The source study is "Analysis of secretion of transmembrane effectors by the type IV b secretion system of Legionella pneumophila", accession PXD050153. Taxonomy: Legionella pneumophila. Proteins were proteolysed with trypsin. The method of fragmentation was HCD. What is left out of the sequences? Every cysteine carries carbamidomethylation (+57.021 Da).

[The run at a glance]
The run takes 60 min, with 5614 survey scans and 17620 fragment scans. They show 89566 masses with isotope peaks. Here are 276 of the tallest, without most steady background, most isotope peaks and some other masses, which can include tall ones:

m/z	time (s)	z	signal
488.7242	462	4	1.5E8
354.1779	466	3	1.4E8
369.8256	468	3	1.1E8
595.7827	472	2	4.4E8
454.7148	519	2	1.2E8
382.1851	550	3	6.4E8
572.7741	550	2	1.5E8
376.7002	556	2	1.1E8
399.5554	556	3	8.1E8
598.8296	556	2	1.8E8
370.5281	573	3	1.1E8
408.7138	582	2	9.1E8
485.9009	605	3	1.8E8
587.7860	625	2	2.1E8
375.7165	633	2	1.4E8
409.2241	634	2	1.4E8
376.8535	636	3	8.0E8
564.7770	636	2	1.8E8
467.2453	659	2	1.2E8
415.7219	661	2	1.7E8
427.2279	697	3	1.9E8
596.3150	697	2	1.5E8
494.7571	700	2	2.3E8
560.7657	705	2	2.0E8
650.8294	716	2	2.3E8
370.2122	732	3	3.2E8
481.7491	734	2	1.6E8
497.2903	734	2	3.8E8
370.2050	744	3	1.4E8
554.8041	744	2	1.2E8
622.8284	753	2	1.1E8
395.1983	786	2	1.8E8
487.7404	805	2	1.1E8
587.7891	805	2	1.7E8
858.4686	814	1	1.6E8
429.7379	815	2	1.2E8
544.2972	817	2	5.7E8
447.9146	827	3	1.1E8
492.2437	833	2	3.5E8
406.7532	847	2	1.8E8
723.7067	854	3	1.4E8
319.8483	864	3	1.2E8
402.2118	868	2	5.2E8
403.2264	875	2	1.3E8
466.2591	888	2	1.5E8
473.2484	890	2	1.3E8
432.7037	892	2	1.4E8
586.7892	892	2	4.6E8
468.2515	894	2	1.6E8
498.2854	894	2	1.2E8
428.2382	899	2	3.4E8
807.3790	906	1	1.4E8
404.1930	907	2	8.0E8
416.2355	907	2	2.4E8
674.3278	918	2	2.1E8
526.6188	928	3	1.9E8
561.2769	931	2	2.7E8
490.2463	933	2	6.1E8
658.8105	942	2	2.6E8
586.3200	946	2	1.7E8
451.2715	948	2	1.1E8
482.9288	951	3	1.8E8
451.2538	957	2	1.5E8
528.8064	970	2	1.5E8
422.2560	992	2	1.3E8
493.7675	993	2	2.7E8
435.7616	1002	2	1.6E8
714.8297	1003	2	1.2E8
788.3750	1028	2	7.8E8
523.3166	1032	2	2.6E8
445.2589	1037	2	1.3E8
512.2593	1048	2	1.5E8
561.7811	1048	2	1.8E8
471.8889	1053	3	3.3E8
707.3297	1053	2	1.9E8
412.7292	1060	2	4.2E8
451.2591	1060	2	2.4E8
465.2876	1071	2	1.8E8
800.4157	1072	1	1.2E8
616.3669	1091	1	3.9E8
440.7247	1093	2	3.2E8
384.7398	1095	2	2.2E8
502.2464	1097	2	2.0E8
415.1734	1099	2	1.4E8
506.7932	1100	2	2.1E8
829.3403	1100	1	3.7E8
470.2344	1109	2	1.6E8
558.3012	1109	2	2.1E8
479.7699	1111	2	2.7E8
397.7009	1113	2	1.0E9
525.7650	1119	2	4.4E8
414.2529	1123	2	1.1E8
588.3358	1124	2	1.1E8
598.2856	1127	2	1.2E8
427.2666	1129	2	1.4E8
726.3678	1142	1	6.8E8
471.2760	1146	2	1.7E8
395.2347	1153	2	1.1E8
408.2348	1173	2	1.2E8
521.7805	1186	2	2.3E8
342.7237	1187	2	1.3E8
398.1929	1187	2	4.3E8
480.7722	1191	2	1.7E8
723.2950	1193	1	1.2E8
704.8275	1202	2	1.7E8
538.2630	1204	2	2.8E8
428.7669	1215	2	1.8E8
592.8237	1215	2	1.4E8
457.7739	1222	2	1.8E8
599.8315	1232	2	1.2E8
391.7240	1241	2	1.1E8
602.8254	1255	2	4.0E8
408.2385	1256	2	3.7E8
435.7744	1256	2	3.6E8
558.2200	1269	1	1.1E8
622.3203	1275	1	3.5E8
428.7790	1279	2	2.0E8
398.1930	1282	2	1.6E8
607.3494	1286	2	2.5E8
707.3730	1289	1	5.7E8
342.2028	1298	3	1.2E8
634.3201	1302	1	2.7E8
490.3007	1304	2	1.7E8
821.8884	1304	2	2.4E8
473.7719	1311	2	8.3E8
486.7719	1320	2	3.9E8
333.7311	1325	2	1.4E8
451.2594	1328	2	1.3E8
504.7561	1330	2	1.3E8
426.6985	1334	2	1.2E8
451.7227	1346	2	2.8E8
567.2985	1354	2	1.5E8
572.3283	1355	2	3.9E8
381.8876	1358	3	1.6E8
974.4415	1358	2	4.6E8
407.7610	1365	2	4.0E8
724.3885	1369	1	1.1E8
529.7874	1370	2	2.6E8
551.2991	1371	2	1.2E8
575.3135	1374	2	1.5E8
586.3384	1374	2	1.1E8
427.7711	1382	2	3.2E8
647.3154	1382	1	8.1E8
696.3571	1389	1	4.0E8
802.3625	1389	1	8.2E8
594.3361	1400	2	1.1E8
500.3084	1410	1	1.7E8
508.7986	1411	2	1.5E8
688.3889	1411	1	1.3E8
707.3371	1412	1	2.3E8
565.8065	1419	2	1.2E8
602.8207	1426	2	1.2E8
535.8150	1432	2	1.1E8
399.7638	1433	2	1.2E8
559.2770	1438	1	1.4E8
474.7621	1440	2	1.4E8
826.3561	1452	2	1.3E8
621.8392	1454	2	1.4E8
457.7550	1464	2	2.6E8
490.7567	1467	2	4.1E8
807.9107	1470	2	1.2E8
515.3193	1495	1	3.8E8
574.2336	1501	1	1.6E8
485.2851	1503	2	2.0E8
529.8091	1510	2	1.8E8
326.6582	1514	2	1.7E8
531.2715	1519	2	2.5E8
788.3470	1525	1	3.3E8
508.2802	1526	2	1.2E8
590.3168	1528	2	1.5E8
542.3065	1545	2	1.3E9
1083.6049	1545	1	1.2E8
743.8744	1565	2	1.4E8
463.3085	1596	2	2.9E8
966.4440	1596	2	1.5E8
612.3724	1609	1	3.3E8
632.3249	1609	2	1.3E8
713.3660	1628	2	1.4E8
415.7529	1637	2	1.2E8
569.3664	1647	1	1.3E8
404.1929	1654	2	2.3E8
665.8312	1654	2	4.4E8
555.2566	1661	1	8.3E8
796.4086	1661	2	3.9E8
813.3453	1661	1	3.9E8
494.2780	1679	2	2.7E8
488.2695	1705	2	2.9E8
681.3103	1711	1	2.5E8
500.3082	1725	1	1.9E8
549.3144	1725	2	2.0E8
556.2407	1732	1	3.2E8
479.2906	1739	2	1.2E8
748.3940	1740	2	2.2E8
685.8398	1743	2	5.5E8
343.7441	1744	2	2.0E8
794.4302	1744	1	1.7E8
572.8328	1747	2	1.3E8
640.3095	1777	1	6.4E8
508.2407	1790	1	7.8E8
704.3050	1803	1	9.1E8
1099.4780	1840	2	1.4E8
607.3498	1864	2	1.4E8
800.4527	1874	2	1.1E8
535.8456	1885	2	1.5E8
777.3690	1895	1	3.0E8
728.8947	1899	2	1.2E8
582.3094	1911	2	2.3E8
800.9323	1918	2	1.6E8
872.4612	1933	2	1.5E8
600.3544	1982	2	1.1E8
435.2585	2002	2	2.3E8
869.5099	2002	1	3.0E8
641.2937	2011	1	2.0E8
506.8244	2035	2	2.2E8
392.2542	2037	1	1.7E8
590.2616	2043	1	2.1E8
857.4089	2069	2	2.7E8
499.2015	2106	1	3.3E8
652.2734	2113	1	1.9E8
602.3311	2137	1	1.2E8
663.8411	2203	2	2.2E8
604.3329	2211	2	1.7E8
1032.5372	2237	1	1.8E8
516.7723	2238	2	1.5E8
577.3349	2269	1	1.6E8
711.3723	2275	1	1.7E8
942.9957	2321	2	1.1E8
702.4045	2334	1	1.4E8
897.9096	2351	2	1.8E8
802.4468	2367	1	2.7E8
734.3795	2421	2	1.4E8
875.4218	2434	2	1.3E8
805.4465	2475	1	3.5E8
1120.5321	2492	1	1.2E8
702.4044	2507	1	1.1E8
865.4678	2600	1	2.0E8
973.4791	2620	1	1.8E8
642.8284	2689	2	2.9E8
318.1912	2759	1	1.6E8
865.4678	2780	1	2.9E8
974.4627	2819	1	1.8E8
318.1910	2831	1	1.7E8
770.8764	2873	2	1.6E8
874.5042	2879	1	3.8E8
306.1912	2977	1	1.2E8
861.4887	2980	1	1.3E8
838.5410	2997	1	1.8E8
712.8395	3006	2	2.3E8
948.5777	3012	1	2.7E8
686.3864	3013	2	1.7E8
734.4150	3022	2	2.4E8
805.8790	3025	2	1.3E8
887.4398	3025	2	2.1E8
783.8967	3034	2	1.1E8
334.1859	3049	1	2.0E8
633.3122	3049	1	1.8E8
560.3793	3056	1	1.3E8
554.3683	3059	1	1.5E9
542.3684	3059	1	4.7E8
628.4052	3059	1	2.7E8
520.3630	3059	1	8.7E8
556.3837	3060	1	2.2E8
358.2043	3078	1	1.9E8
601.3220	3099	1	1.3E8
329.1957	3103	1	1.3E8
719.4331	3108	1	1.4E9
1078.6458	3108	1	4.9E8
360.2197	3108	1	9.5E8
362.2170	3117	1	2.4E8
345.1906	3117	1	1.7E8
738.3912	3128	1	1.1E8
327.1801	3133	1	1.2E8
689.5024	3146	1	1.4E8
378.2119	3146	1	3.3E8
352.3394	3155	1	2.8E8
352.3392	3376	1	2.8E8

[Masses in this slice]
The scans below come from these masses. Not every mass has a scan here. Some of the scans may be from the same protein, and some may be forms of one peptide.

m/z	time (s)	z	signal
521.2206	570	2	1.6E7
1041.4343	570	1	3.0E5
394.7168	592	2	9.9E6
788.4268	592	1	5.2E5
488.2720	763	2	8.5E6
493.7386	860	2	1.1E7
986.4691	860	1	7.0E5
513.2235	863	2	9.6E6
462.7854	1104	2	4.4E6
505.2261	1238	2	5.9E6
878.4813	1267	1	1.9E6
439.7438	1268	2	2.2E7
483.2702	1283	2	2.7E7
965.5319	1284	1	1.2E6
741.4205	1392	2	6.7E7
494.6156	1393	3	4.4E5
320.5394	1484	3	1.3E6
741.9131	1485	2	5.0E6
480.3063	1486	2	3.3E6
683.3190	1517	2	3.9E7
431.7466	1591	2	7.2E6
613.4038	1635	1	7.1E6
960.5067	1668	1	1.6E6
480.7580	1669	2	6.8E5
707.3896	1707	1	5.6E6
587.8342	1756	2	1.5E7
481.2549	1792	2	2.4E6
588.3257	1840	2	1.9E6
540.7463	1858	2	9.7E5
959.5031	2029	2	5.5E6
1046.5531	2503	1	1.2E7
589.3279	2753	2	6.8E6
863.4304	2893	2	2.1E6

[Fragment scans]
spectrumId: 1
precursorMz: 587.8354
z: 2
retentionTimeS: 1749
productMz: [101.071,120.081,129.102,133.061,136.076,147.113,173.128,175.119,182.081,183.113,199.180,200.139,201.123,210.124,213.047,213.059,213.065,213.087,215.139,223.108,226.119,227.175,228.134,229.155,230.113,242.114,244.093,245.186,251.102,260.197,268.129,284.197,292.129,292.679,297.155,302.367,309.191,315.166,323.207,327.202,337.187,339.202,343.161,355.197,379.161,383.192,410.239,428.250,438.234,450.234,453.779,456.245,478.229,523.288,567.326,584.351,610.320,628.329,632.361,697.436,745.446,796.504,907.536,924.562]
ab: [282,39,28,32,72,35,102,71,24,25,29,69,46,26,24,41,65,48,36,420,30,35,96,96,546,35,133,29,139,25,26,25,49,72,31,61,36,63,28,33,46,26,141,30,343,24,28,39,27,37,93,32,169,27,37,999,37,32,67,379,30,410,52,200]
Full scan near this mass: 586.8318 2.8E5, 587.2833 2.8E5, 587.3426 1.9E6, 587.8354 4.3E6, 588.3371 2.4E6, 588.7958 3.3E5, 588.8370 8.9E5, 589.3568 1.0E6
Fragment assignments: [(175.119, "y1 +R"), (584.351, "y5"), (292.679, "y5 2+"), (697.436, "y6 +I"), (796.504, "y7 +V"), (924.562, "y8 +Q"), (251.102, "b2 +SY"), (379.161, "b3 +Q"), (478.229, "b4 +V"), (567.326, "y5-NH3"), (907.536, "y8-NH3"), (223.108, "a2"), (450.234, "a4"), (200.139, "internal QV-CO"), (226.119, "internal PQ"), (228.134, "internal QV"), (292.129, "internal YQ"), (339.202, "internal IPQ"), (410.239, "internal PQLA"), (101.071, "Q immonium"), (136.076, "Y immonium")]
Hits: {"SYQVIPQLAR": "near certain, 99%"}

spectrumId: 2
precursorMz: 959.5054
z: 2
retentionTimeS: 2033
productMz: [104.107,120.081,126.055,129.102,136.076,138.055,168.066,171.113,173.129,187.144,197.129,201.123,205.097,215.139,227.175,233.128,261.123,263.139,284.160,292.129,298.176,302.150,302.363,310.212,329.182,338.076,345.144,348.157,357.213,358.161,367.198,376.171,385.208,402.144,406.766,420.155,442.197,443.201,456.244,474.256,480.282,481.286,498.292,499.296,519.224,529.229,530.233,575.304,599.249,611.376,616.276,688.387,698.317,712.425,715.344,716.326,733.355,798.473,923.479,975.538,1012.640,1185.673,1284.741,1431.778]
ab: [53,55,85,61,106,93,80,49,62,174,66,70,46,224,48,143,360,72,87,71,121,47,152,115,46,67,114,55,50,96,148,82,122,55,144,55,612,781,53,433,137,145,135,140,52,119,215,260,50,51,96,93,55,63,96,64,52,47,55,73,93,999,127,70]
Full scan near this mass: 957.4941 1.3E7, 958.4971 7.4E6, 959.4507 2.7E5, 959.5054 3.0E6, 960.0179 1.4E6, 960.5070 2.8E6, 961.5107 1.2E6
Fragment assignments: [(474.256, "y4"), (575.304, "y5 +T"), (688.387, "y6 +I"), (975.538, "y9 +STV"), (1185.673, "y11 +PL"), (1284.741, "y12 +V"), (1431.778, "y13 +M[Oxidation]"), (215.139, "b2 +TL"), (329.182, "b3 +N"), (733.355, "b7"), (129.102, "y1-H2O"), (456.244, "y4-H2O"), (197.129, "b2-H2O"), (616.276, "b6-H2O"), (715.344, "b7-H2O"), (716.326, "b7-NH3"), (187.144, "a2"), (298.176, "internal PLS"), (310.212, "internal VPL"), (348.157, "internal TM[Oxidation]V"), (420.155, "internal NGTM[Oxidation]"), (498.292, "internal PLSTV"), (611.376, "internal PLSTVI")]
Hits: {"TLNGTM[Oxidation]VPLSTVITPTEK": "very likely, 90%"}

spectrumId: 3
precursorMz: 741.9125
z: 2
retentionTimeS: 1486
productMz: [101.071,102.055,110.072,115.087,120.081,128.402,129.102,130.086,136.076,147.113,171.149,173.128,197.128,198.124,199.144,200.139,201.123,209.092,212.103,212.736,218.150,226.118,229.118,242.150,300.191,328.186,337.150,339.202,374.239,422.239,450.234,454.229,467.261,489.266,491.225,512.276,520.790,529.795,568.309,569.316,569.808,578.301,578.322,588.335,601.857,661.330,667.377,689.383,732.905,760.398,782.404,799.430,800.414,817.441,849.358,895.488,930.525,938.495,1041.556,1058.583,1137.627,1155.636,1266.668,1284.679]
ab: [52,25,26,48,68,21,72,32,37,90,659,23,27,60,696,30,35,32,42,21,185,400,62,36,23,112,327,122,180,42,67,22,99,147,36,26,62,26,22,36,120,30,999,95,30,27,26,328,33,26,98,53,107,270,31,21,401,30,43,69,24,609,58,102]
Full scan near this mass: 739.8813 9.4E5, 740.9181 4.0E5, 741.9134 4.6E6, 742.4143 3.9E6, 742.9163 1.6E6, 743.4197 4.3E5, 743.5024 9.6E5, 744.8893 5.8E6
Fragment assignments: [(147.113, "y1 +K"), (218.150, "y2 +A"), (374.239, "y4 +GV"), (489.266, "y5 +D"), (588.335, "y6 +V"), (689.383, "y7 +T"), (817.441, "y8 +Q"), (930.525, "y9 +L"), (1058.583, "y10 +Q"), (529.795, "y10 2+"), (1155.636, "y11 +P"), (578.322, "y11 2+"), (1284.679, "y12 +Q[Deamidated]"), (199.144, "b2 +VV"), (328.186, "b3 +Q[Deamidated]"), (895.488, "b8"), (129.102, "y1-H2O"), (130.086, "y1-NH3"), (200.139, "y2-H2O"), (201.123, "y2-NH3"), (799.430, "y8-H2O"), (800.414, "y8-NH3"), (1041.556, "y10-NH3"), (520.790, "y10-H2O 2+"), (1137.627, "y11-H2O"), (569.316, "y11-H2O 2+"), (569.808, "y11-NH3 2+"), (1266.668, "y12-H2O"), (171.149, "a2"), (300.191, "a3"), (732.905, "prec-H2O 2+"), (198.124, "internal PQ-CO"), (226.118, "internal PQ"), (229.118, "internal VQ[Deamidated]"), (242.150, "internal QL"), (339.202, "internal PQL"), (454.229, "internal VQ[Deamidated]PQ"), (467.261, "internal PQLQ"), (568.309, "internal PQLQT"), (667.377, "internal PQLQTV"), (101.071, "Q immonium")]
Hits: {"VVQ[Deamidated]PQLQTVDGVAK": "near certain, 99%"}

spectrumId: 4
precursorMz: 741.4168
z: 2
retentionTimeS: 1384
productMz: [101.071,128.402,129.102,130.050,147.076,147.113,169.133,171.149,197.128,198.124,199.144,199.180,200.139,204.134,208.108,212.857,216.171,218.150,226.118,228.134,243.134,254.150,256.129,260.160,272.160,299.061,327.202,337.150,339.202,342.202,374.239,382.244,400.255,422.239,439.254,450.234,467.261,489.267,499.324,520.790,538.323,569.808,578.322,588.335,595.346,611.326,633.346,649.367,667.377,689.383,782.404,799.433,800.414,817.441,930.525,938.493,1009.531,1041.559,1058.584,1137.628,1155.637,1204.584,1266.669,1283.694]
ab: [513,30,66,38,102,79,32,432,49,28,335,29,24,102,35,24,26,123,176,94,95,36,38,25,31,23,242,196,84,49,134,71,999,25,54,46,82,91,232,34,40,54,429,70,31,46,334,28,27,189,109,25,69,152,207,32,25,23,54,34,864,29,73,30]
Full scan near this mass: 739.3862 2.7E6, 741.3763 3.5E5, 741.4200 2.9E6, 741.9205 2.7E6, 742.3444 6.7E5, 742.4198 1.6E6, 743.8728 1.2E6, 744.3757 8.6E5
Compared with scan 3, the neutral mass is about 0.99 Da lighter. Shared peaks include scan 3's y5, y6, y7, y8, y9, y10, y11 and y11 2+. Moved by the same mass: that scan's b3 to 327.202, y12 to 1283.694.
Fragment assignments: [(147.113, "y1 +K"), (218.150, "y2 +A"), (374.239, "y4 +GV"), (489.267, "y5 +D"), (588.335, "y6 +V"), (689.383, "y7 +T"), (817.441, "y8 +Q"), (930.525, "y9 +L"), (1058.584, "y10 +Q"), (1155.637, "y11 +P"), (578.322, "y11 2+"), (1283.694, "y12 +Q"), (199.144, "b2 +VV"), (327.202, "b3 +Q"), (129.102, "y1-H2O"), (200.139, "y2-H2O"), (799.433, "y8-H2O"), (800.414, "y8-NH3"), (1041.559, "y10-NH3"), (520.790, "y10-H2O 2+"), (1137.628, "y11-H2O"), (569.808, "y11-NH3 2+"), (1266.669, "y12-NH3"), (633.346, "y12-H2O 2+"), (171.149, "a2"), (198.124, "internal QP-CO"), (226.118, "internal QP"), (228.134, "internal VQ"), (339.202, "internal PQL"), (467.261, "internal QPQL"), (667.377, "internal PQLQTV"), (101.071, "Q immonium")]
Hits: {"VVQPQLQTVDGVAK": "near certain, 99%"}

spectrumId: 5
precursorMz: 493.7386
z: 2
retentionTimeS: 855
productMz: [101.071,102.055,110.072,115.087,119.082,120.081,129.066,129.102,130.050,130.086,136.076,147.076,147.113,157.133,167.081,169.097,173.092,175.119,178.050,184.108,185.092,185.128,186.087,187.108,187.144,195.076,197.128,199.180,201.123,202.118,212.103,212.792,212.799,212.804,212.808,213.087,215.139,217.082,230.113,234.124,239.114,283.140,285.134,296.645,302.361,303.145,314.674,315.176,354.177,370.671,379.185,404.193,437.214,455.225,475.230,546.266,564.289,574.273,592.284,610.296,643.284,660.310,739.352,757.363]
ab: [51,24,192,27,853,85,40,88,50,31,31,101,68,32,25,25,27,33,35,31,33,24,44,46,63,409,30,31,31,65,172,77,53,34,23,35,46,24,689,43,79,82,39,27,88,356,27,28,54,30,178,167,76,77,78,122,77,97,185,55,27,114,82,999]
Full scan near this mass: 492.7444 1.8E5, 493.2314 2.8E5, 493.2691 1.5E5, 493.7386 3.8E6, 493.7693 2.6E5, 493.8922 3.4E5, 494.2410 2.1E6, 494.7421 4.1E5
Fragment assignments: [(303.145, "y2 +HF"), (404.193, "y3 +T"), (475.230, "y4 +A"), (546.266, "y5 +A"), (660.310, "y6 +N"), (757.363, "y7 +P"), (379.185, "y7 2+"), (230.113, "b2 +TQ"), (285.134, "y2-H2O"), (643.284, "y6-NH3"), (739.352, "y7-H2O"), (370.671, "y7-NH3 2+"), (212.103, "b2-H2O"), (213.087, "b2-NH3"), (202.118, "a2"), (173.092, "internal AT"), (186.087, "internal NA"), (239.114, "internal TH"), (283.140, "internal PNA"), (354.177, "internal PNAA"), (455.225, "internal PNAAT"), (592.284, "internal PNAATH"), (101.071, "Q immonium"), (110.072, "H immonium"), (120.081, "F immonium")]
Hits: {"TQPNAATHF": "near certain, 99%"}

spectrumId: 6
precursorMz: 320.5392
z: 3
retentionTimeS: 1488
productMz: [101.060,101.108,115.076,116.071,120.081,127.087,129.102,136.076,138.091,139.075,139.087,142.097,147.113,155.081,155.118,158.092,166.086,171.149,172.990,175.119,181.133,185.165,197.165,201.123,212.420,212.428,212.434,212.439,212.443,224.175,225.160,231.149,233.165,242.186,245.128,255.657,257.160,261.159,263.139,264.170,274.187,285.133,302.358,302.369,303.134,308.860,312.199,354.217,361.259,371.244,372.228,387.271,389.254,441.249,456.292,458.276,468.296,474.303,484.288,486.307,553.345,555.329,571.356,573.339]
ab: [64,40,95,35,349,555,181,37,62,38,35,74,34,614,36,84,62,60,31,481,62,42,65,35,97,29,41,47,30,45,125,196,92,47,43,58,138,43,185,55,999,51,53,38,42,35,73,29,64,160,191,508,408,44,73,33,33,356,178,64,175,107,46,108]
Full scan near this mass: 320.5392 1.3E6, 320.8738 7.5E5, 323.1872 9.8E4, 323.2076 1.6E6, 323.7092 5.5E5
Fragment assignments: [(175.119, "y1 +R"), (274.187, "y2 +V"), (387.271, "y3 +I"), (474.303, "y4 +S"), (571.356, "y5 +P"), (242.186, "b2 +KL"), (389.254, "b3 +F"), (486.307, "b4 +P"), (573.339, "b5 +S"), (158.092, "y1-NH3"), (257.160, "y2-NH3"), (456.292, "y4-H2O"), (553.345, "y5-H2O"), (224.175, "b2-H2O"), (225.160, "b2-NH3"), (371.244, "b3-H2O"), (372.228, "b3-NH3"), (468.296, "b4-H2O"), (555.329, "b5-H2O"), (101.108, "a1"), (361.259, "a3"), (201.123, "internal SI"), (233.165, "internal LF-CO"), (245.128, "internal FP"), (261.159, "internal LF"), (120.081, "F immonium")]
Hits: {"KLFPSIVR": "near certain, 99%"}

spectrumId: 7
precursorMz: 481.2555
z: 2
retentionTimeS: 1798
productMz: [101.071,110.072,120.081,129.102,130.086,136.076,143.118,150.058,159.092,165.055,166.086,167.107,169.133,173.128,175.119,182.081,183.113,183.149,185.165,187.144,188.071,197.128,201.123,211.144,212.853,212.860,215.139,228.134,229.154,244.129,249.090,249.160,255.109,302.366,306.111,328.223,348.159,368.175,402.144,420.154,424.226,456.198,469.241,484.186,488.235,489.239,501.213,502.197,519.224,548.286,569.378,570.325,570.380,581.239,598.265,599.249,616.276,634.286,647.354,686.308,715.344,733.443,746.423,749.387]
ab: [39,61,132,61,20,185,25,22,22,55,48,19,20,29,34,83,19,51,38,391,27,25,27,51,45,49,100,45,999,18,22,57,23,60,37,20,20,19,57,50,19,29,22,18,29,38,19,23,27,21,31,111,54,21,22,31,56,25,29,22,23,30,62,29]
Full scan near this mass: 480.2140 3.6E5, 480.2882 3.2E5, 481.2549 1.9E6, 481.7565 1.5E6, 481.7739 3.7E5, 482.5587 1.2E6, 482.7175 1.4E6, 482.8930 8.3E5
Fragment assignments: [(229.154, "y2 +PL"), (328.223, "y3 +V"), (215.139, "b2 +TL"), (634.286, "b6"), (211.144, "y2-H2O"), (197.128, "b2-H2O"), (469.241, "b5-H2O"), (616.276, "b6-H2O"), (715.344, "b7-H2O"), (187.144, "a2"), (228.134, "internal LN"), (249.090, "internal TM[Oxidation]"), (306.111, "internal GTM[Oxidation]"), (348.159, "internal TM[Oxidation]V"), (420.154, "internal NGTM[Oxidation]")]
Hits: {"TLNGTM[Oxidation]VPL": "toss-up, 45%"}

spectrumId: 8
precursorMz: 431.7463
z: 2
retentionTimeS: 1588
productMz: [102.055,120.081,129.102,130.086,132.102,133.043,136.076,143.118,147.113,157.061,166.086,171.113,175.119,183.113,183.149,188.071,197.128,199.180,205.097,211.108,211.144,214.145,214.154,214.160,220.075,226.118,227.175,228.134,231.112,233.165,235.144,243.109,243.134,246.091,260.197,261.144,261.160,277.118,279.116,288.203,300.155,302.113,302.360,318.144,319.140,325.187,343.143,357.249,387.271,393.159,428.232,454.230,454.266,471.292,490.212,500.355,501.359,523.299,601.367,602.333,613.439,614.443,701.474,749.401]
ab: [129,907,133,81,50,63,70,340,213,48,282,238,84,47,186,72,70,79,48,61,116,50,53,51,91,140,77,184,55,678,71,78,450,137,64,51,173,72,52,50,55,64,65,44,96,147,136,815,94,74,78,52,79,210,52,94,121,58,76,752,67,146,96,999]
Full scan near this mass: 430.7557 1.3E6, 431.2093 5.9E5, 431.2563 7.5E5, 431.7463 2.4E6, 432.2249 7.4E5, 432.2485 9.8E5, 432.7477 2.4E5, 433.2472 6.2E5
Fragment assignments: [(147.113, "y1 +K"), (260.197, "y2 +I"), (357.249, "y3 +P"), (471.292, "y4 +N"), (602.333, "y5 +M"), (749.401, "y6 +F"), (261.160, "b2 +IF"), (129.102, "y1-H2O"), (130.086, "y1-NH3"), (454.266, "y4-NH3"), (233.165, "a2"), (183.149, "internal PI-CO"), (211.144, "internal PI"), (246.091, "internal MN"), (279.116, "internal FM"), (325.187, "internal NPI"), (343.143, "internal MNP"), (393.159, "internal FMN"), (490.212, "internal FMNP"), (120.081, "F immonium")]
Hits: {"IFMNPIK": "near certain, 99%"}

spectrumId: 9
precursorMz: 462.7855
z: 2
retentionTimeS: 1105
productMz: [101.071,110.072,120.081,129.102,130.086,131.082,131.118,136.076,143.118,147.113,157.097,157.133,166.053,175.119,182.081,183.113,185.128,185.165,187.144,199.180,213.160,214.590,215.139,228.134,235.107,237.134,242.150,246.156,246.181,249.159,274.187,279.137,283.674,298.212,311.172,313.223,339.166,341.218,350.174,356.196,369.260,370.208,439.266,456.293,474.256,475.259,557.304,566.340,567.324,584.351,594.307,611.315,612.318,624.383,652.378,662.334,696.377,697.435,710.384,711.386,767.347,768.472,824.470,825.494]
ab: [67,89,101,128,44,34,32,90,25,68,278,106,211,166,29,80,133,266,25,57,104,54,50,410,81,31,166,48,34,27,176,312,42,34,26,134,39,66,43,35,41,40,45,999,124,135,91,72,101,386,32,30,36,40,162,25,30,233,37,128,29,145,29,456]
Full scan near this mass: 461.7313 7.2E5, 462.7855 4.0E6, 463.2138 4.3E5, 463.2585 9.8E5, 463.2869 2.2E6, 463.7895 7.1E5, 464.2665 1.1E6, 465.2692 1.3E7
Against scan 1, the neutral mass is about 250.10 Da lighter. The peaks in common include scan 1's y1, y5 and y6. Shifted by that mass: that scan's b4 to 228.134 (b2 here).
Fragment assignments: [(175.119, "y1 +R"), (246.156, "y2 +A"), (584.351, "y5 +PQL"), (697.435, "y6 +I"), (228.134, "b2 +QV"), (341.218, "b3 +I"), (567.324, "y5-NH3"), (101.071, "a1"), (313.223, "a3")]
Hits: {"QVIPQLAR": "likely, 65%", "QVIQPLAR": "long shot, 30%"}
The order of two neighbouring residues is in doubt.

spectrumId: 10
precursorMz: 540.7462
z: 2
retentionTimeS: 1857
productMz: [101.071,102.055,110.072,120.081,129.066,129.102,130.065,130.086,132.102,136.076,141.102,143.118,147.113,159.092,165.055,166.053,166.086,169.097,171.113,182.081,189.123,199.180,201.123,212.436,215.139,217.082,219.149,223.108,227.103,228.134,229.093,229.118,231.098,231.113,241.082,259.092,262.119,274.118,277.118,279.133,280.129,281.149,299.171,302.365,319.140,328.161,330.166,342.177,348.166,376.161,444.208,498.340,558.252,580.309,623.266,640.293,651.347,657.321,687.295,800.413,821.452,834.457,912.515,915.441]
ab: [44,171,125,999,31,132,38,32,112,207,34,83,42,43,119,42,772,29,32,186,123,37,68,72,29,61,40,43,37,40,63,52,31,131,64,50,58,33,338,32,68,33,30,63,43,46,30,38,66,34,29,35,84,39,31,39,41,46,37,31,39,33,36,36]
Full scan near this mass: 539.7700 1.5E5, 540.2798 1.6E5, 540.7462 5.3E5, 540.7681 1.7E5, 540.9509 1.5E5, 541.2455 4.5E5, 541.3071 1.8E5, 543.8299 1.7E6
Fragment assignments: [(166.086, "y1 +F"), (217.082, "b2 +TD"), (330.166, "b3 +L"), (444.208, "b4 +N"), (558.252, "b5 +N"), (657.321, "b6 +V"), (277.118, "y2-H2O"), (640.293, "b6-NH3"), (201.123, "internal DL-CO"), (228.134, "internal LN"), (229.093, "internal NN"), (229.118, "internal DL"), (231.098, "internal EE-CO"), (241.082, "internal EE-H2O"), (259.092, "internal EE"), (328.161, "internal NNV"), (342.177, "internal LNN"), (102.055, "E immonium"), (120.081, "F immonium")]
Hits: {"TDLNNVEEF": "near certain, 99%"}

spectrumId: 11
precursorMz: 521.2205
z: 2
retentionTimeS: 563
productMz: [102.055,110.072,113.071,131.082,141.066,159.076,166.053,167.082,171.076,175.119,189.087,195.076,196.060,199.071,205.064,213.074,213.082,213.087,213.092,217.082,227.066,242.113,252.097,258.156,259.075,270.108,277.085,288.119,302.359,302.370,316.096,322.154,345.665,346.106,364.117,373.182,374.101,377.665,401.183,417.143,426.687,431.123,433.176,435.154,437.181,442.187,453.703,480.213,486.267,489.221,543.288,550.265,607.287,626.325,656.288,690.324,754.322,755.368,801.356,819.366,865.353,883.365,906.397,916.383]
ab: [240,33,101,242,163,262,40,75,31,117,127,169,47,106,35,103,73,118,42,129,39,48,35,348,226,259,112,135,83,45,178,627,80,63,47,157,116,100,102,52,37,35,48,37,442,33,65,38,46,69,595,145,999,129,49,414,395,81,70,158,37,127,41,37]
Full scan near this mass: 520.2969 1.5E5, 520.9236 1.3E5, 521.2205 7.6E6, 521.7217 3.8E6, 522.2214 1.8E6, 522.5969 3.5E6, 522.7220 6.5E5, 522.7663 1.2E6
Fragment assignments: [(175.119, "y1 +R"), (322.154, "y2 +M[Oxidation]"), (437.181, "y3 +D"), (550.265, "y4 +L"), (607.287, "y5 +G"), (754.322, "y6 +M[Oxidation]"), (377.665, "y6 2+"), (883.365, "y7 +E"), (442.187, "y7 2+"), (159.076, "b2 +AS"), (288.119, "b3 +E"), (435.154, "b4 +M[Oxidation]"), (258.156, "y2-CH4SO"), (373.182, "y3-CH4SO"), (486.267, "y4-CH4SO"), (543.288, "y5-CH4SO"), (690.324, "y6-CH4SO"), (345.665, "y6-CH4SO 2+"), (819.366, "y7-CH4SO"), (865.353, "y7-H2O"), (906.397, "y8-CH4SO"), (141.066, "b2-H2O"), (270.108, "b3-H2O"), (417.143, "b4-H2O"), (656.288, "b7-CH4SO"), (131.082, "a2"), (489.221, "prec-CH4SO 2+"), (189.087, "internal SE-CO"), (199.071, "internal SE-H2O"), (205.064, "internal M[Oxidation]G"), (217.082, "internal SE"), (259.075, "internal EM[Oxidation]-H2O"), (277.085, "internal EM[Oxidation]"), (346.106, "internal SEM[Oxidation]-H2O"), (364.117, "internal SEM[Oxidation]"), (433.176, "internal M[Oxidation]GLD"), (102.055, "E immonium")]
Hits: {"ASEM[Oxidation]GLDM[Oxidation]R": "near certain, 99%"}

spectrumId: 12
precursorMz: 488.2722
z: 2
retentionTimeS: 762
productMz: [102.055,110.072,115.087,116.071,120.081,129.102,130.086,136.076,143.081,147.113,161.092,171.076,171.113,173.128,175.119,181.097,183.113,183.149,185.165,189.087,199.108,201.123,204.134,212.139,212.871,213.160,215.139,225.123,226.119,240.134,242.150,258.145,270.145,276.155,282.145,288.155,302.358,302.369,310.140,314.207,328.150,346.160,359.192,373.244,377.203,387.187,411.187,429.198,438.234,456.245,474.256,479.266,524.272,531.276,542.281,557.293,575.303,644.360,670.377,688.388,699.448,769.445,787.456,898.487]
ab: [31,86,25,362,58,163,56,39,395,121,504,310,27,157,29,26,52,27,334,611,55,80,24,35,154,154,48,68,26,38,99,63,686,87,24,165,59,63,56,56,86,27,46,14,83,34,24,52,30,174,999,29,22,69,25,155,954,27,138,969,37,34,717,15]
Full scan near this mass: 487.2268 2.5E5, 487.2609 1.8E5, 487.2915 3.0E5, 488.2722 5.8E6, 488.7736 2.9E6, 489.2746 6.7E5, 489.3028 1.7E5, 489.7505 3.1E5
Relative to scan 2, the neutral mass is about 942.47 Da lighter. Shared peaks include that scan's y4, y5 and y6.
Fragment assignments: [(147.113, "y1 +K"), (276.155, "y2 +E"), (377.203, "y3 +T"), (474.256, "y4 +P"), (575.303, "y5 +T"), (688.388, "y6 +I"), (787.456, "y7 +V"), (189.087, "b2 +ST"), (288.155, "b3 +V"), (129.102, "y1-H2O"), (130.086, "y1-NH3"), (258.145, "y2-H2O"), (359.192, "y3-H2O"), (456.245, "y4-H2O"), (557.293, "y5-H2O"), (670.377, "y6-H2O"), (769.445, "y7-H2O"), (171.076, "b2-H2O"), (270.145, "b3-H2O"), (161.092, "a2"), (479.266, "prec-H2O 2+"), (171.113, "internal TP-CO"), (173.128, "internal TV-CO"), (181.097, "internal TP-H2O"), (183.113, "internal TV-H2O"), (185.165, "internal VI-CO"), (199.108, "internal TP"), (201.123, "internal TV"), (213.160, "internal VI"), (215.139, "internal IT"), (310.140, "internal PTE-H2O"), (314.207, "internal TVI"), (328.150, "internal PTE"), (429.198, "internal TPTE"), (102.055, "E immonium")]
Hits: {"STVITPTEK": "near certain, 99%"}

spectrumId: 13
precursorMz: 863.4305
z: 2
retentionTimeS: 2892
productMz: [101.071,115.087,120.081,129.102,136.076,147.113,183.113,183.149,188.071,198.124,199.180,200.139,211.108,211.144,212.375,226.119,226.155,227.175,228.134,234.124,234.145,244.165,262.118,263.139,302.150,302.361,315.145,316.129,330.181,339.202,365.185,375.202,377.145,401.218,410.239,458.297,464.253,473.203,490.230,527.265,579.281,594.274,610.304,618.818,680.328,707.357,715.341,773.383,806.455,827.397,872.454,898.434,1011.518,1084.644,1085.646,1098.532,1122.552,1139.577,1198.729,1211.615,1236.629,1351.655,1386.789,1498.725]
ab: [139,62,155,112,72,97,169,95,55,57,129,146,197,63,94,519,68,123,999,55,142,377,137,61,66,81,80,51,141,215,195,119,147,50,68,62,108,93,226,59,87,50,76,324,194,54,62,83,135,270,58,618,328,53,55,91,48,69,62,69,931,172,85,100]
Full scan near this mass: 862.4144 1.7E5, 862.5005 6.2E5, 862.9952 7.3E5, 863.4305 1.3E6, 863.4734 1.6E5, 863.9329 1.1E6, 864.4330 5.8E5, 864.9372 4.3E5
Fragment assignments: [(147.113, "y1 +K"), (234.145, "y2 +S"), (365.185, "y3 +M"), (464.253, "y4 +V"), (579.281, "y5 +D"), (680.328, "y6 +T"), (827.397, "y7 +F"), (898.434, "y8 +A"), (1011.518, "y9 +I"), (1139.577, "y10 +Q"), (1236.629, "y11 +P"), (618.818, "y11 2+"), (1351.655, "y12 +D"), (1498.725, "y13 +F"), (228.134, "b2 +LN"), (375.202, "b3 +F"), (490.230, "b4 +D"), (715.341, "b6 +PQ"), (129.102, "y1-H2O"), (1122.552, "y10-NH3"), (610.304, "y11-NH3 2+"), (211.108, "b2-NH3"), (473.203, "b4-NH3"), (200.139, "a2"), (198.124, "internal PQ-CO"), (226.119, "internal PQ"), (234.124, "internal NF-CO"), (262.118, "internal NF"), (339.202, "internal PQI"), (377.145, "internal NFD"), (410.239, "internal PQIA"), (101.071, "Q immonium"), (120.081, "F immonium")]
Hits: {"LNFDPQIAFTDVMSK": "near certain, 99%"}

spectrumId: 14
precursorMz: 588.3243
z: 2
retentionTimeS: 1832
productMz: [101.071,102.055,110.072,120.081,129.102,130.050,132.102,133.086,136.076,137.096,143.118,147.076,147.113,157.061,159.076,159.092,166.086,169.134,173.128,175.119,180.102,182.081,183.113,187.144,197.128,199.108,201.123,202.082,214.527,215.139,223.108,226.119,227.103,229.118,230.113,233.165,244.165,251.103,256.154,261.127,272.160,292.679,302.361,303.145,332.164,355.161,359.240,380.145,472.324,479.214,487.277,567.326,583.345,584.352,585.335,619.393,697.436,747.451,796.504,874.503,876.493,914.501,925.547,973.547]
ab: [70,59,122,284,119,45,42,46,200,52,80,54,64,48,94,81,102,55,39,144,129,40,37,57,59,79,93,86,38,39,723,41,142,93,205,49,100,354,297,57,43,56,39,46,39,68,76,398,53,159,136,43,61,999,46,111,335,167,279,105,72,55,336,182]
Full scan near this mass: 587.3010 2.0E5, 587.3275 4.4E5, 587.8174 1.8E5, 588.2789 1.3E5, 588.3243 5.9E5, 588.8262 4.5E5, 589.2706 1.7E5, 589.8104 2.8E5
Compared with scan 1, this peptide measures about 0.98 Da heavier. Shared peaks include that scan's b2, y1, y5, y5 2+, y6 and y7. Shifted by that mass: that scan's b3 to 380.145, b4 to 479.214, y8 to 925.547.
Fragment assignments: [(175.119, "y1 +R"), (359.240, "y3 +LA"), (584.352, "y5 +PQ"), (292.679, "y5 2+"), (697.436, "y6 +I"), (796.504, "y7 +V"), (925.547, "y8 +Q[Deamidated]"), (251.103, "b2 +SY"), (380.145, "b3 +Q[Deamidated]"), (479.214, "b4 +V"), (567.326, "y5-NH3"), (223.108, "a2"), (201.123, "internal Q[Deamidated]V-CO"), (226.119, "internal PQ"), (229.118, "internal Q[Deamidated]V"), (101.071, "Q immonium"), (136.076, "Y immonium")]
Hits: {"SYQ[Deamidated]VIPQLAR": "near certain, 99%"}

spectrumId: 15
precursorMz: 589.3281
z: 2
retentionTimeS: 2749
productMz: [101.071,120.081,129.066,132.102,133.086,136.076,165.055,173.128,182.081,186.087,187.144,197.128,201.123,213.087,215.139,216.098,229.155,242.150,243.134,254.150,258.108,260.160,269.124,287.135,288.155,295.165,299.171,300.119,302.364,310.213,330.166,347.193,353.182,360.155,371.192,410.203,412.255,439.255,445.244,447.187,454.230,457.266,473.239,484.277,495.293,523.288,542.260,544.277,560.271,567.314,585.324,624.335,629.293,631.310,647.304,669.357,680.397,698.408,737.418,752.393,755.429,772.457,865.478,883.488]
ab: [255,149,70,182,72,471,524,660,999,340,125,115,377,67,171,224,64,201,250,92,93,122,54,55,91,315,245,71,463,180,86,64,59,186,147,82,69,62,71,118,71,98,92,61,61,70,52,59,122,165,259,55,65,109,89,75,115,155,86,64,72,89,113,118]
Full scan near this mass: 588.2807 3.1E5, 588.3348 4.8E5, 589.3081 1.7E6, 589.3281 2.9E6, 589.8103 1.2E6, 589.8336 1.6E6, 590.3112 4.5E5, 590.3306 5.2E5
Fragment assignments: [(182.081, "y1 +Y"), (295.165, "y2 +I"), (215.139, "b2 +LT"), (457.266, "b4 +IE"), (585.324, "b5 +Q"), (698.408, "b6 +I"), (755.429, "b7 +G"), (883.488, "b8 +Q"), (197.128, "b2-H2O"), (310.213, "b3-H2O"), (439.255, "b4-H2O"), (567.314, "b5-H2O"), (680.397, "b6-H2O"), (737.418, "b7-H2O"), (865.478, "b8-H2O"), (187.144, "a2"), (299.171, "internal QIG"), (353.182, "internal IEQ-H2O"), (371.192, "internal IEQ"), (412.255, "internal IGQI"), (484.277, "internal IEQI"), (101.071, "Q immonium"), (136.076, "Y immonium")]
Hits: {"LTIEQIGQIY": "toss-up, 50%", "LTIEQLGQIY": "toss-up, 50%"}
The sequence fits with Ile and with Leu.

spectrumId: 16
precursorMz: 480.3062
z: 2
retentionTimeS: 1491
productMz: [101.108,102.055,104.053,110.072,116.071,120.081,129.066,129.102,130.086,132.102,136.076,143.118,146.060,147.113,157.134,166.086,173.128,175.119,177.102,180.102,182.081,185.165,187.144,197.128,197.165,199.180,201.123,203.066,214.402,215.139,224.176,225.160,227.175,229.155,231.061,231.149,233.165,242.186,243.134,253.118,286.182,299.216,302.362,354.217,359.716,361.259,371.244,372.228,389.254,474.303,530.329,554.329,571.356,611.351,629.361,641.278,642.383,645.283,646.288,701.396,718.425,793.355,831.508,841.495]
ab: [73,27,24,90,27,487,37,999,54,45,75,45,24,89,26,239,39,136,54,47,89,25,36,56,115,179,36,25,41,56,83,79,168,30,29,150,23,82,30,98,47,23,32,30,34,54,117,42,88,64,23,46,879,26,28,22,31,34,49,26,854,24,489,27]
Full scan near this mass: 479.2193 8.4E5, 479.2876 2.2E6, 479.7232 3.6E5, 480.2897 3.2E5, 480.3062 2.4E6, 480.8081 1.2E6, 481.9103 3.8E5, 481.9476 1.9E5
The same neutral mass as scan 6, at another charge and at about the same time. The peaks in common include that scan's b2, b3, y1, y4 and y5.
Fragment assignments: [(175.119, "y1 +R"), (474.303, "y4 +SIV"), (571.356, "y5 +P"), (286.182, "y5 2+"), (718.425, "y6 +F"), (359.716, "y6 2+"), (831.508, "y7 +L"), (242.186, "b2 +KL"), (389.254, "b3 +F"), (554.329, "y5-NH3"), (701.396, "y6-NH3"), (224.176, "b2-H2O"), (225.160, "b2-NH3"), (371.244, "b3-H2O"), (372.228, "b3-NH3"), (101.108, "a1"), (361.259, "a3"), (173.128, "internal SI-CO"), (201.123, "internal SI"), (120.081, "F immonium")]
Hits: {"KLFPSIVR": "near certain, 99%"}

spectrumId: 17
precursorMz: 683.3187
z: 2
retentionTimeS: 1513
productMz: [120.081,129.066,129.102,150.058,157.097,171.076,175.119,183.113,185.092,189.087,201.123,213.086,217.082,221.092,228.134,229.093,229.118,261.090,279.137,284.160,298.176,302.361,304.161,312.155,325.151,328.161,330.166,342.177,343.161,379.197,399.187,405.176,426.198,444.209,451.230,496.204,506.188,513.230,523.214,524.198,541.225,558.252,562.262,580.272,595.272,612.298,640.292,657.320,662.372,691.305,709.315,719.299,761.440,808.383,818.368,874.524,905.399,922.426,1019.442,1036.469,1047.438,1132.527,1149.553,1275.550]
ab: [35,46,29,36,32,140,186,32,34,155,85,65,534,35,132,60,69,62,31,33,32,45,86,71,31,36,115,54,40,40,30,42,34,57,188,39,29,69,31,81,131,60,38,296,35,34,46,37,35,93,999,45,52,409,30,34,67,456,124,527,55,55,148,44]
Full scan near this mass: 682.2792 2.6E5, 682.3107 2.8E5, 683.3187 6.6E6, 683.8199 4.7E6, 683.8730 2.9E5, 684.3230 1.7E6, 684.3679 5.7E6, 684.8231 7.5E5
Against scan 10, this peptide measures about 285.14 Da heavier. The peaks in common include that scan's b2, b3, b4, b5 and b6. Moved by the same mass: that scan's y1 to 451.230 (y3 here).
Fragment assignments: [(175.119, "y1 +R"), (304.161, "y2 +E"), (451.230, "y3 +F"), (580.272, "y4 +E"), (709.315, "y5 +E"), (808.383, "y6 +V"), (922.426, "y7 +N"), (1036.469, "y8 +N"), (1149.553, "y9 +L"), (217.082, "b2 +TD"), (330.166, "b3 +L"), (444.209, "b4 +N"), (558.252, "b5 +N"), (657.320, "b6 +V"), (562.262, "y4-H2O"), (691.305, "y5-H2O"), (905.399, "y7-NH3"), (1019.442, "y8-NH3"), (1132.527, "y9-NH3"), (312.155, "b3-H2O"), (426.198, "b4-H2O"), (541.225, "b5-NH3"), (640.292, "b6-NH3"), (189.087, "a2"), (201.123, "internal DL-CO"), (228.134, "internal LN"), (229.093, "internal NN"), (229.118, "internal DL"), (328.161, "internal NNV"), (342.177, "internal LNN"), (343.161, "internal DLN"), (120.081, "F immonium")]
Hits: {"TDLNNVEEFER": "near certain, 99%"}

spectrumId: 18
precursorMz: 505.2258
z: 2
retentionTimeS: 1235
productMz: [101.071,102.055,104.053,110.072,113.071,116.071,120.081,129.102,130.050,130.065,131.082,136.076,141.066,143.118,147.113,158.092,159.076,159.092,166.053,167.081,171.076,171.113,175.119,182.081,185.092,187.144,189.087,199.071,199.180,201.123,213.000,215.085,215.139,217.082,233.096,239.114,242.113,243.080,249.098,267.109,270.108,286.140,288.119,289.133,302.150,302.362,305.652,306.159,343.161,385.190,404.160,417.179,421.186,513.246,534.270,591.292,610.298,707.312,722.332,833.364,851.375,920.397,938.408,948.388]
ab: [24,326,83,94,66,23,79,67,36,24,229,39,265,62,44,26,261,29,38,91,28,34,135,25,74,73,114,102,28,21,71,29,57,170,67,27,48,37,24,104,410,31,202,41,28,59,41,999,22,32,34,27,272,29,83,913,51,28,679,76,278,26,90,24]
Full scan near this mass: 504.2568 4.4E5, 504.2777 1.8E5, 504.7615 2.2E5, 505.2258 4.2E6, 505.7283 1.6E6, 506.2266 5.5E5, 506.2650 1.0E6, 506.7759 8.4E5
Relative to scan 11, the neutral mass is about 31.99 Da lighter. Recurring here: that scan's b2, b3 and y1. Moved by the same mass: scan 11's y6 to 722.332, y7 to 851.375.
Fragment assignments: [(175.119, "y1 +R"), (306.159, "y2 +M"), (421.186, "y3 +D"), (534.270, "y4 +L"), (591.292, "y5 +G"), (722.332, "y6 +M"), (851.375, "y7 +E"), (938.408, "y8 +S"), (159.076, "b2 +AS"), (288.119, "b3 +E"), (158.092, "y1-NH3"), (289.133, "y2-NH3"), (404.160, "y3-NH3"), (833.364, "y7-H2O"), (920.397, "y8-H2O"), (141.066, "b2-H2O"), (270.108, "b3-H2O"), (131.082, "a2"), (143.118, "internal GL-CO"), (171.113, "internal GL"), (189.087, "internal SE-CO"), (199.071, "internal SE-H2O"), (217.082, "internal SE"), (286.140, "internal GLD"), (417.179, "internal MGLD"), (102.055, "E immonium"), (104.053, "M immonium")]
Hits: {"ASEMGLDMR": "near certain, 99%"}

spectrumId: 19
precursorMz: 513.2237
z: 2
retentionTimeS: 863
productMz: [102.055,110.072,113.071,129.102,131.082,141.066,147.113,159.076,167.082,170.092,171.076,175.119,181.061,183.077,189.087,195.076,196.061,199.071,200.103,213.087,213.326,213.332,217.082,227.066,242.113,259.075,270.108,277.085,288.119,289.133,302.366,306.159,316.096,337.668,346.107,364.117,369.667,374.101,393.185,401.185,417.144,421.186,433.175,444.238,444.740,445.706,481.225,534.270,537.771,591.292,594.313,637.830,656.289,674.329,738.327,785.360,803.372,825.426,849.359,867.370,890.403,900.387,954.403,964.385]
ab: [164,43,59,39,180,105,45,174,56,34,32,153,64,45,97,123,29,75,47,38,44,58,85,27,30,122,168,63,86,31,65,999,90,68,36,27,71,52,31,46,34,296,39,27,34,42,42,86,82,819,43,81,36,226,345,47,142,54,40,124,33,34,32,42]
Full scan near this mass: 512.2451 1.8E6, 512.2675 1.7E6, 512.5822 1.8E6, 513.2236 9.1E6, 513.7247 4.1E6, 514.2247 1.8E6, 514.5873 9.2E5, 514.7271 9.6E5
Compared with scan 11, the neutral mass is about 15.99 Da lighter. Recurring here: scan 11's b2, b3 and y1. Shifted by that mass: that scan's y2 to 306.159, y3 to 421.186, y4 to 534.270, y5 to 591.292, y6 to 738.327.
Fragment assignments: [(175.119, "y1 +R"), (306.159, "y2 +M"), (421.186, "y3 +D"), (534.270, "y4 +L"), (591.292, "y5 +G"), (738.327, "y6 +M[Oxidation]"), (369.667, "y6 2+"), (867.370, "y7 +E"), (954.403, "y8 +S"), (159.076, "b2 +AS"), (288.119, "b3 +E"), (289.133, "y2-NH3"), (674.329, "y6-CH4SO"), (337.668, "y6-CH4SO 2+"), (803.372, "y7-CH4SO"), (849.359, "y7-H2O"), (890.403, "y8-CH4SO"), (141.066, "b2-H2O"), (270.108, "b3-H2O"), (417.144, "b4-H2O"), (656.289, "b7-CH4SO"), (131.082, "a2"), (481.225, "prec-CH4SO 2+"), (189.087, "internal SE-CO"), (199.071, "internal SE-H2O"), (217.082, "internal SE"), (259.075, "internal EM[Oxidation]-H2O"), (277.085, "internal EM[Oxidation]"), (346.107, "internal SEM[Oxidation]-H2O"), (364.117, "internal SEM[Oxidation]"), (433.175, "internal M[Oxidation]GLD"), (102.055, "E immonium")]
Hits: {"ASEM[Oxidation]GLDMR": "near certain, 99%"}

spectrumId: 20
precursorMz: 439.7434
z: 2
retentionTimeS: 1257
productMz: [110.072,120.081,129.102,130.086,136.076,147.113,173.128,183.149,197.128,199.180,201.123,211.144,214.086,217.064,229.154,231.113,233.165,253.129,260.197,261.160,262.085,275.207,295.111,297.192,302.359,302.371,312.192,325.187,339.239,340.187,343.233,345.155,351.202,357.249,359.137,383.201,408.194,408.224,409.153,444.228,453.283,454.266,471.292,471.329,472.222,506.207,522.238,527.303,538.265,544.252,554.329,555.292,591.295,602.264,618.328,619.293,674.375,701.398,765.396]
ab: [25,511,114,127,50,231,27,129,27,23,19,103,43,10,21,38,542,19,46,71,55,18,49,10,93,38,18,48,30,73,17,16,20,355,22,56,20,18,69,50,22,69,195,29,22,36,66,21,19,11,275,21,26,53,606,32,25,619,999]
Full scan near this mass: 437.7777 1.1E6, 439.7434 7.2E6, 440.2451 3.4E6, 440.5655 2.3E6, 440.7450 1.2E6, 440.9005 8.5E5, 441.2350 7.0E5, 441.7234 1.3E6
Relative to scan 8, this peptide measures about 15.99 Da heavier. Recurring here: that scan's b2, y1, y2, y3 and y4. Shifted by that mass: that scan's y5 to 618.328, y6 to 765.396.
Fragment assignments: [(147.113, "y1 +K"), (260.197, "y2 +I"), (357.249, "y3 +P"), (471.292, "y4 +N"), (618.328, "y5 +M[Oxidation]"), (765.396, "y6 +F"), (383.201, "y6 2+"), (261.160, "b2 +IF"), (408.194, "b3 +M[Oxidation]"), (522.238, "b4 +N"), (619.293, "b5 +P"), (129.102, "y1-H2O"), (130.086, "y1-NH3"), (339.239, "y3-H2O"), (453.283, "y4-H2O"), (454.266, "y4-NH3"), (554.329, "y5-CH4SO"), (701.398, "y6-CH4SO"), (351.202, "y6-CH4SO 2+"), (555.292, "b5-CH4SO"), (602.264, "b5-NH3"), (233.165, "a2"), (591.295, "a5"), (183.149, "internal PI-CO"), (211.144, "internal PI"), (262.085, "internal M[Oxidation]N"), (295.111, "internal FM[Oxidation]"), (325.187, "internal NPI"), (359.137, "internal M[Oxidation]NP"), (409.153, "internal FM[Oxidation]N"), (472.222, "internal M[Oxidation]NPI"), (506.207, "internal FM[Oxidation]NP"), (120.081, "F immonium")]
Hits: {"IFM[Oxidation]NPIK": "near certain, 99%"}

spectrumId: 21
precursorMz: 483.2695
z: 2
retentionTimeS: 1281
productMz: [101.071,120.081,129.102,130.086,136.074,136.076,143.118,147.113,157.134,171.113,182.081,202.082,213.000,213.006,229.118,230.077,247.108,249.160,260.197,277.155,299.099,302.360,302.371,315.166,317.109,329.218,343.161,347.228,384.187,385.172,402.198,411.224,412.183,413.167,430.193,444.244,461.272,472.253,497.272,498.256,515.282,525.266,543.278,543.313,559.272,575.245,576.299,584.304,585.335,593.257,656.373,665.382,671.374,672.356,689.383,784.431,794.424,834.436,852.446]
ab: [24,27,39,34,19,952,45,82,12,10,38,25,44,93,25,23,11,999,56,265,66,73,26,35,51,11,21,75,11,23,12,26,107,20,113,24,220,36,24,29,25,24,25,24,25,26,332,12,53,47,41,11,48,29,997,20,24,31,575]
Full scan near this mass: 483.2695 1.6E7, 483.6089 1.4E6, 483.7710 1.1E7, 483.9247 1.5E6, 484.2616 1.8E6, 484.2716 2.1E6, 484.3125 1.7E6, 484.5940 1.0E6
Fragment assignments: [(147.113, "y1 +K"), (260.197, "y2 +L"), (347.228, "y3 +S"), (461.272, "y4 +N"), (576.299, "y5 +D"), (689.383, "y6 +I"), (852.446, "y7 +Y"), (277.155, "b2 +IY"), (129.102, "y1-H2O"), (130.086, "y1-NH3"), (329.218, "y3-H2O"), (444.244, "y4-NH3"), (559.272, "y5-NH3"), (671.374, "y6-H2O"), (672.356, "y6-NH3"), (834.436, "y7-H2O"), (249.160, "a2"), (202.082, "internal NS"), (229.118, "internal ID"), (230.077, "internal DN"), (299.099, "internal DNS-H2O"), (315.166, "internal NSL"), (317.109, "internal DNS"), (343.161, "internal IDN"), (430.193, "internal IDNS"), (136.076, "Y immonium")]
Hits: {"IYIDNSLK": "near certain, 99%"}

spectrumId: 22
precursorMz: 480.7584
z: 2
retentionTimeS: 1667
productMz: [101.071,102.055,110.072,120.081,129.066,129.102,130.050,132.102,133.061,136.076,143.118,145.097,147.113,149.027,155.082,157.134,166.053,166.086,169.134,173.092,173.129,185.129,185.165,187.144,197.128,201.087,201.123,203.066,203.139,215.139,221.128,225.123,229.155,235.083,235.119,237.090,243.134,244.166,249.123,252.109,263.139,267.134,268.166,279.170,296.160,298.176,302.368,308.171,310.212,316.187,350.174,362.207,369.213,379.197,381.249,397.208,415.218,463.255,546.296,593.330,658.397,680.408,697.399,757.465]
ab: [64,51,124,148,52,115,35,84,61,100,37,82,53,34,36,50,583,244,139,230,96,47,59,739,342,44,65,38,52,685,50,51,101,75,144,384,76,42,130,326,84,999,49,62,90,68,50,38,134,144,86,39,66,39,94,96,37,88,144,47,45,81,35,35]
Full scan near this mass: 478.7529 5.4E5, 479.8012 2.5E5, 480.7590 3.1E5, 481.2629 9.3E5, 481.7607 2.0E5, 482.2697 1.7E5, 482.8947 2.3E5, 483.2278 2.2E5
Fragment assignments: [(166.053, "y1 +M[Oxidation]"), (237.090, "y2 +A"), (350.174, "y3 +I"), (546.296, "y5 +PV"), (243.134, "b2 +EI"), (415.218, "b4 +AT"), (173.092, "y2-CH4SO"), (225.123, "b2-H2O"), (296.160, "b3-H2O"), (397.208, "b4-H2O"), (593.330, "b6-H2O"), (102.055, "a1"), (215.139, "a2"), (298.176, "internal TPV"), (310.212, "internal PVI"), (369.213, "internal ATPV"), (381.249, "internal PVIA")]
Hits: {"EIATPVIAM[Oxidation]": "near certain, 99%"}

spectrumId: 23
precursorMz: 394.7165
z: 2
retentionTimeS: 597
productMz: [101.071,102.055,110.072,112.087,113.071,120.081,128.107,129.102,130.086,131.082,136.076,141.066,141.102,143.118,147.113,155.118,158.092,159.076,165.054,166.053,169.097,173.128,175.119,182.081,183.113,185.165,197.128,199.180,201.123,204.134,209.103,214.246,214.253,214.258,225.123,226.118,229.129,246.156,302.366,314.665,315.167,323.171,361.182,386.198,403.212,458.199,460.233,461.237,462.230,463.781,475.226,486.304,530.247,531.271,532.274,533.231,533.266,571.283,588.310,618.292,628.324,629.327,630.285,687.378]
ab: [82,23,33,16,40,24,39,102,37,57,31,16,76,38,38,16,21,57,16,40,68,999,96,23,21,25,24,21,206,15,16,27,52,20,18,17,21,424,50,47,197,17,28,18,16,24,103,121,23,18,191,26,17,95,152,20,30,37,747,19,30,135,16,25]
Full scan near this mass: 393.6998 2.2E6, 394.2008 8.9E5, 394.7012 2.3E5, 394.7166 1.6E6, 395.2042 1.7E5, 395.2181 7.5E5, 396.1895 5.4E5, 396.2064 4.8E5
Fragment assignments: [(175.119, "y1 +R"), (246.156, "y2 +A"), (361.182, "y3 +D"), (475.226, "y4 +N"), (588.310, "y5 +I"), (687.378, "y6 +V"), (201.123, "b2 +TV"), (158.092, "y1-NH3"), (229.129, "y2-NH3"), (458.199, "y4-NH3"), (571.283, "y5-NH3"), (183.113, "b2-H2O"), (173.128, "a2"), (112.087, "R-NH3 immonium")]
Hits: {"TVINDAR": "near certain, 99%"}

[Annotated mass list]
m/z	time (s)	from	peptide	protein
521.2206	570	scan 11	ASEM[Oxidation]GLDM[Oxidation]R	Multidrug resistance protein (Q5ZXL1)
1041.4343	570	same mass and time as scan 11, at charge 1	ASEM[Oxidation]GLDM[Oxidation]R	Multidrug resistance protein (Q5ZXL1)
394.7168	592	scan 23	TVINDAR	Multidrug resistance protein (Q5ZXL1)
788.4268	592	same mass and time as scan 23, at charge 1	TVINDAR	Multidrug resistance protein (Q5ZXL1)
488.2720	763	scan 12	STVITPTEK	Multidrug resistance protein (Q5ZXL1)
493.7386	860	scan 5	TQPNAATHF	Multidrug resistance protein (Q5ZXL1)
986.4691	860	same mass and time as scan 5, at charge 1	TQPNAATHF	Multidrug resistance protein (Q5ZXL1)
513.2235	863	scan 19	ASEM[Oxidation]GLDMR	Multidrug resistance protein (Q5ZXL1)
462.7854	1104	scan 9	QVIPQLAR (uncertain)	Multidrug resistance protein (Q5ZXL1), if the peptide is right
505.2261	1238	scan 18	ASEMGLDMR	Multidrug resistance protein (Q5ZXL1)
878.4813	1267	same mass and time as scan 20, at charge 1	IFM[Oxidation]NPIK	Multidrug resistance protein (Q5ZXL1)
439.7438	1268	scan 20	IFM[Oxidation]NPIK	Multidrug resistance protein (Q5ZXL1)
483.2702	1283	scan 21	IYIDNSLK	Multidrug resistance protein (Q5ZXL1)
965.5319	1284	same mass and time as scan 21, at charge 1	IYIDNSLK	Multidrug resistance protein (Q5ZXL1)
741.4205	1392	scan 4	VVQPQLQTVDGVAK	Multidrug resistance protein (Q5ZXL1)
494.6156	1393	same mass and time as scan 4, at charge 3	VVQPQLQTVDGVAK	Multidrug resistance protein (Q5ZXL1)
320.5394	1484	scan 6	KLFPSIVR	Multidrug resistance protein (Q5ZXL1)
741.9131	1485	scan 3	VVQ[Deamidated]PQLQTVDGVAK	Multidrug resistance protein (Q5ZXL1)
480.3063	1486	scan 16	KLFPSIVR	Multidrug resistance protein (Q5ZXL1)
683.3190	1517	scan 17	TDLNNVEEFER	Multidrug resistance protein (Q5ZXL1)
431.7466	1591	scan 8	IFMNPIK	Multidrug resistance protein (Q5ZXL1)
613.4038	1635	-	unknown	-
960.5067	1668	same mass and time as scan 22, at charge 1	EIATPVIAM[Oxidation]	Multidrug resistance protein (Q5ZXL1)
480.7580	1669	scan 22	EIATPVIAM[Oxidation]	Multidrug resistance protein (Q5ZXL1)
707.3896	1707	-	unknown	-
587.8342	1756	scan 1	SYQVIPQLAR	Multidrug resistance protein (Q5ZXL1)
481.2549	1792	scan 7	TLNGTM[Oxidation]VPL (only a guess)	Multidrug resistance protein (Q5ZXL1), if the peptide is right
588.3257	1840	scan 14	SYQ[Deamidated]VIPQLAR	Multidrug resistance protein (Q5ZXL1)
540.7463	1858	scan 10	TDLNNVEEF	Multidrug resistance protein (Q5ZXL1)
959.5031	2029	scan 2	TLNGTM[Oxidation]VPLSTVITPTEK	Multidrug resistance protein (Q5ZXL1)
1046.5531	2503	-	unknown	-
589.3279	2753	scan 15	LTIEQIGQIY (I or L uncertain)	Multidrug resistance protein (Q5ZXL1)
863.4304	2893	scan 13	LNFDPQIAFTDVMSK	Multidrug resistance protein (Q5ZXL1)

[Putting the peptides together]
- Scans 1, 2, 3, 4, 5, 6, 8, 10, 11, 12, 13, 14, 15, 16, 17, 18, 19, 20, 21, 22 and 23: 15 peptides of Multidrug resistance protein (lpg0720, Q5ZXL1). These scans cover residues 97-111, 160-173, 186-192, 232-242, 294-308, 429-437, 684-691, 706-714, 738-747, 751-760 and 763-789 of its 1015 residues. Scans 7 and 9 may belong here too.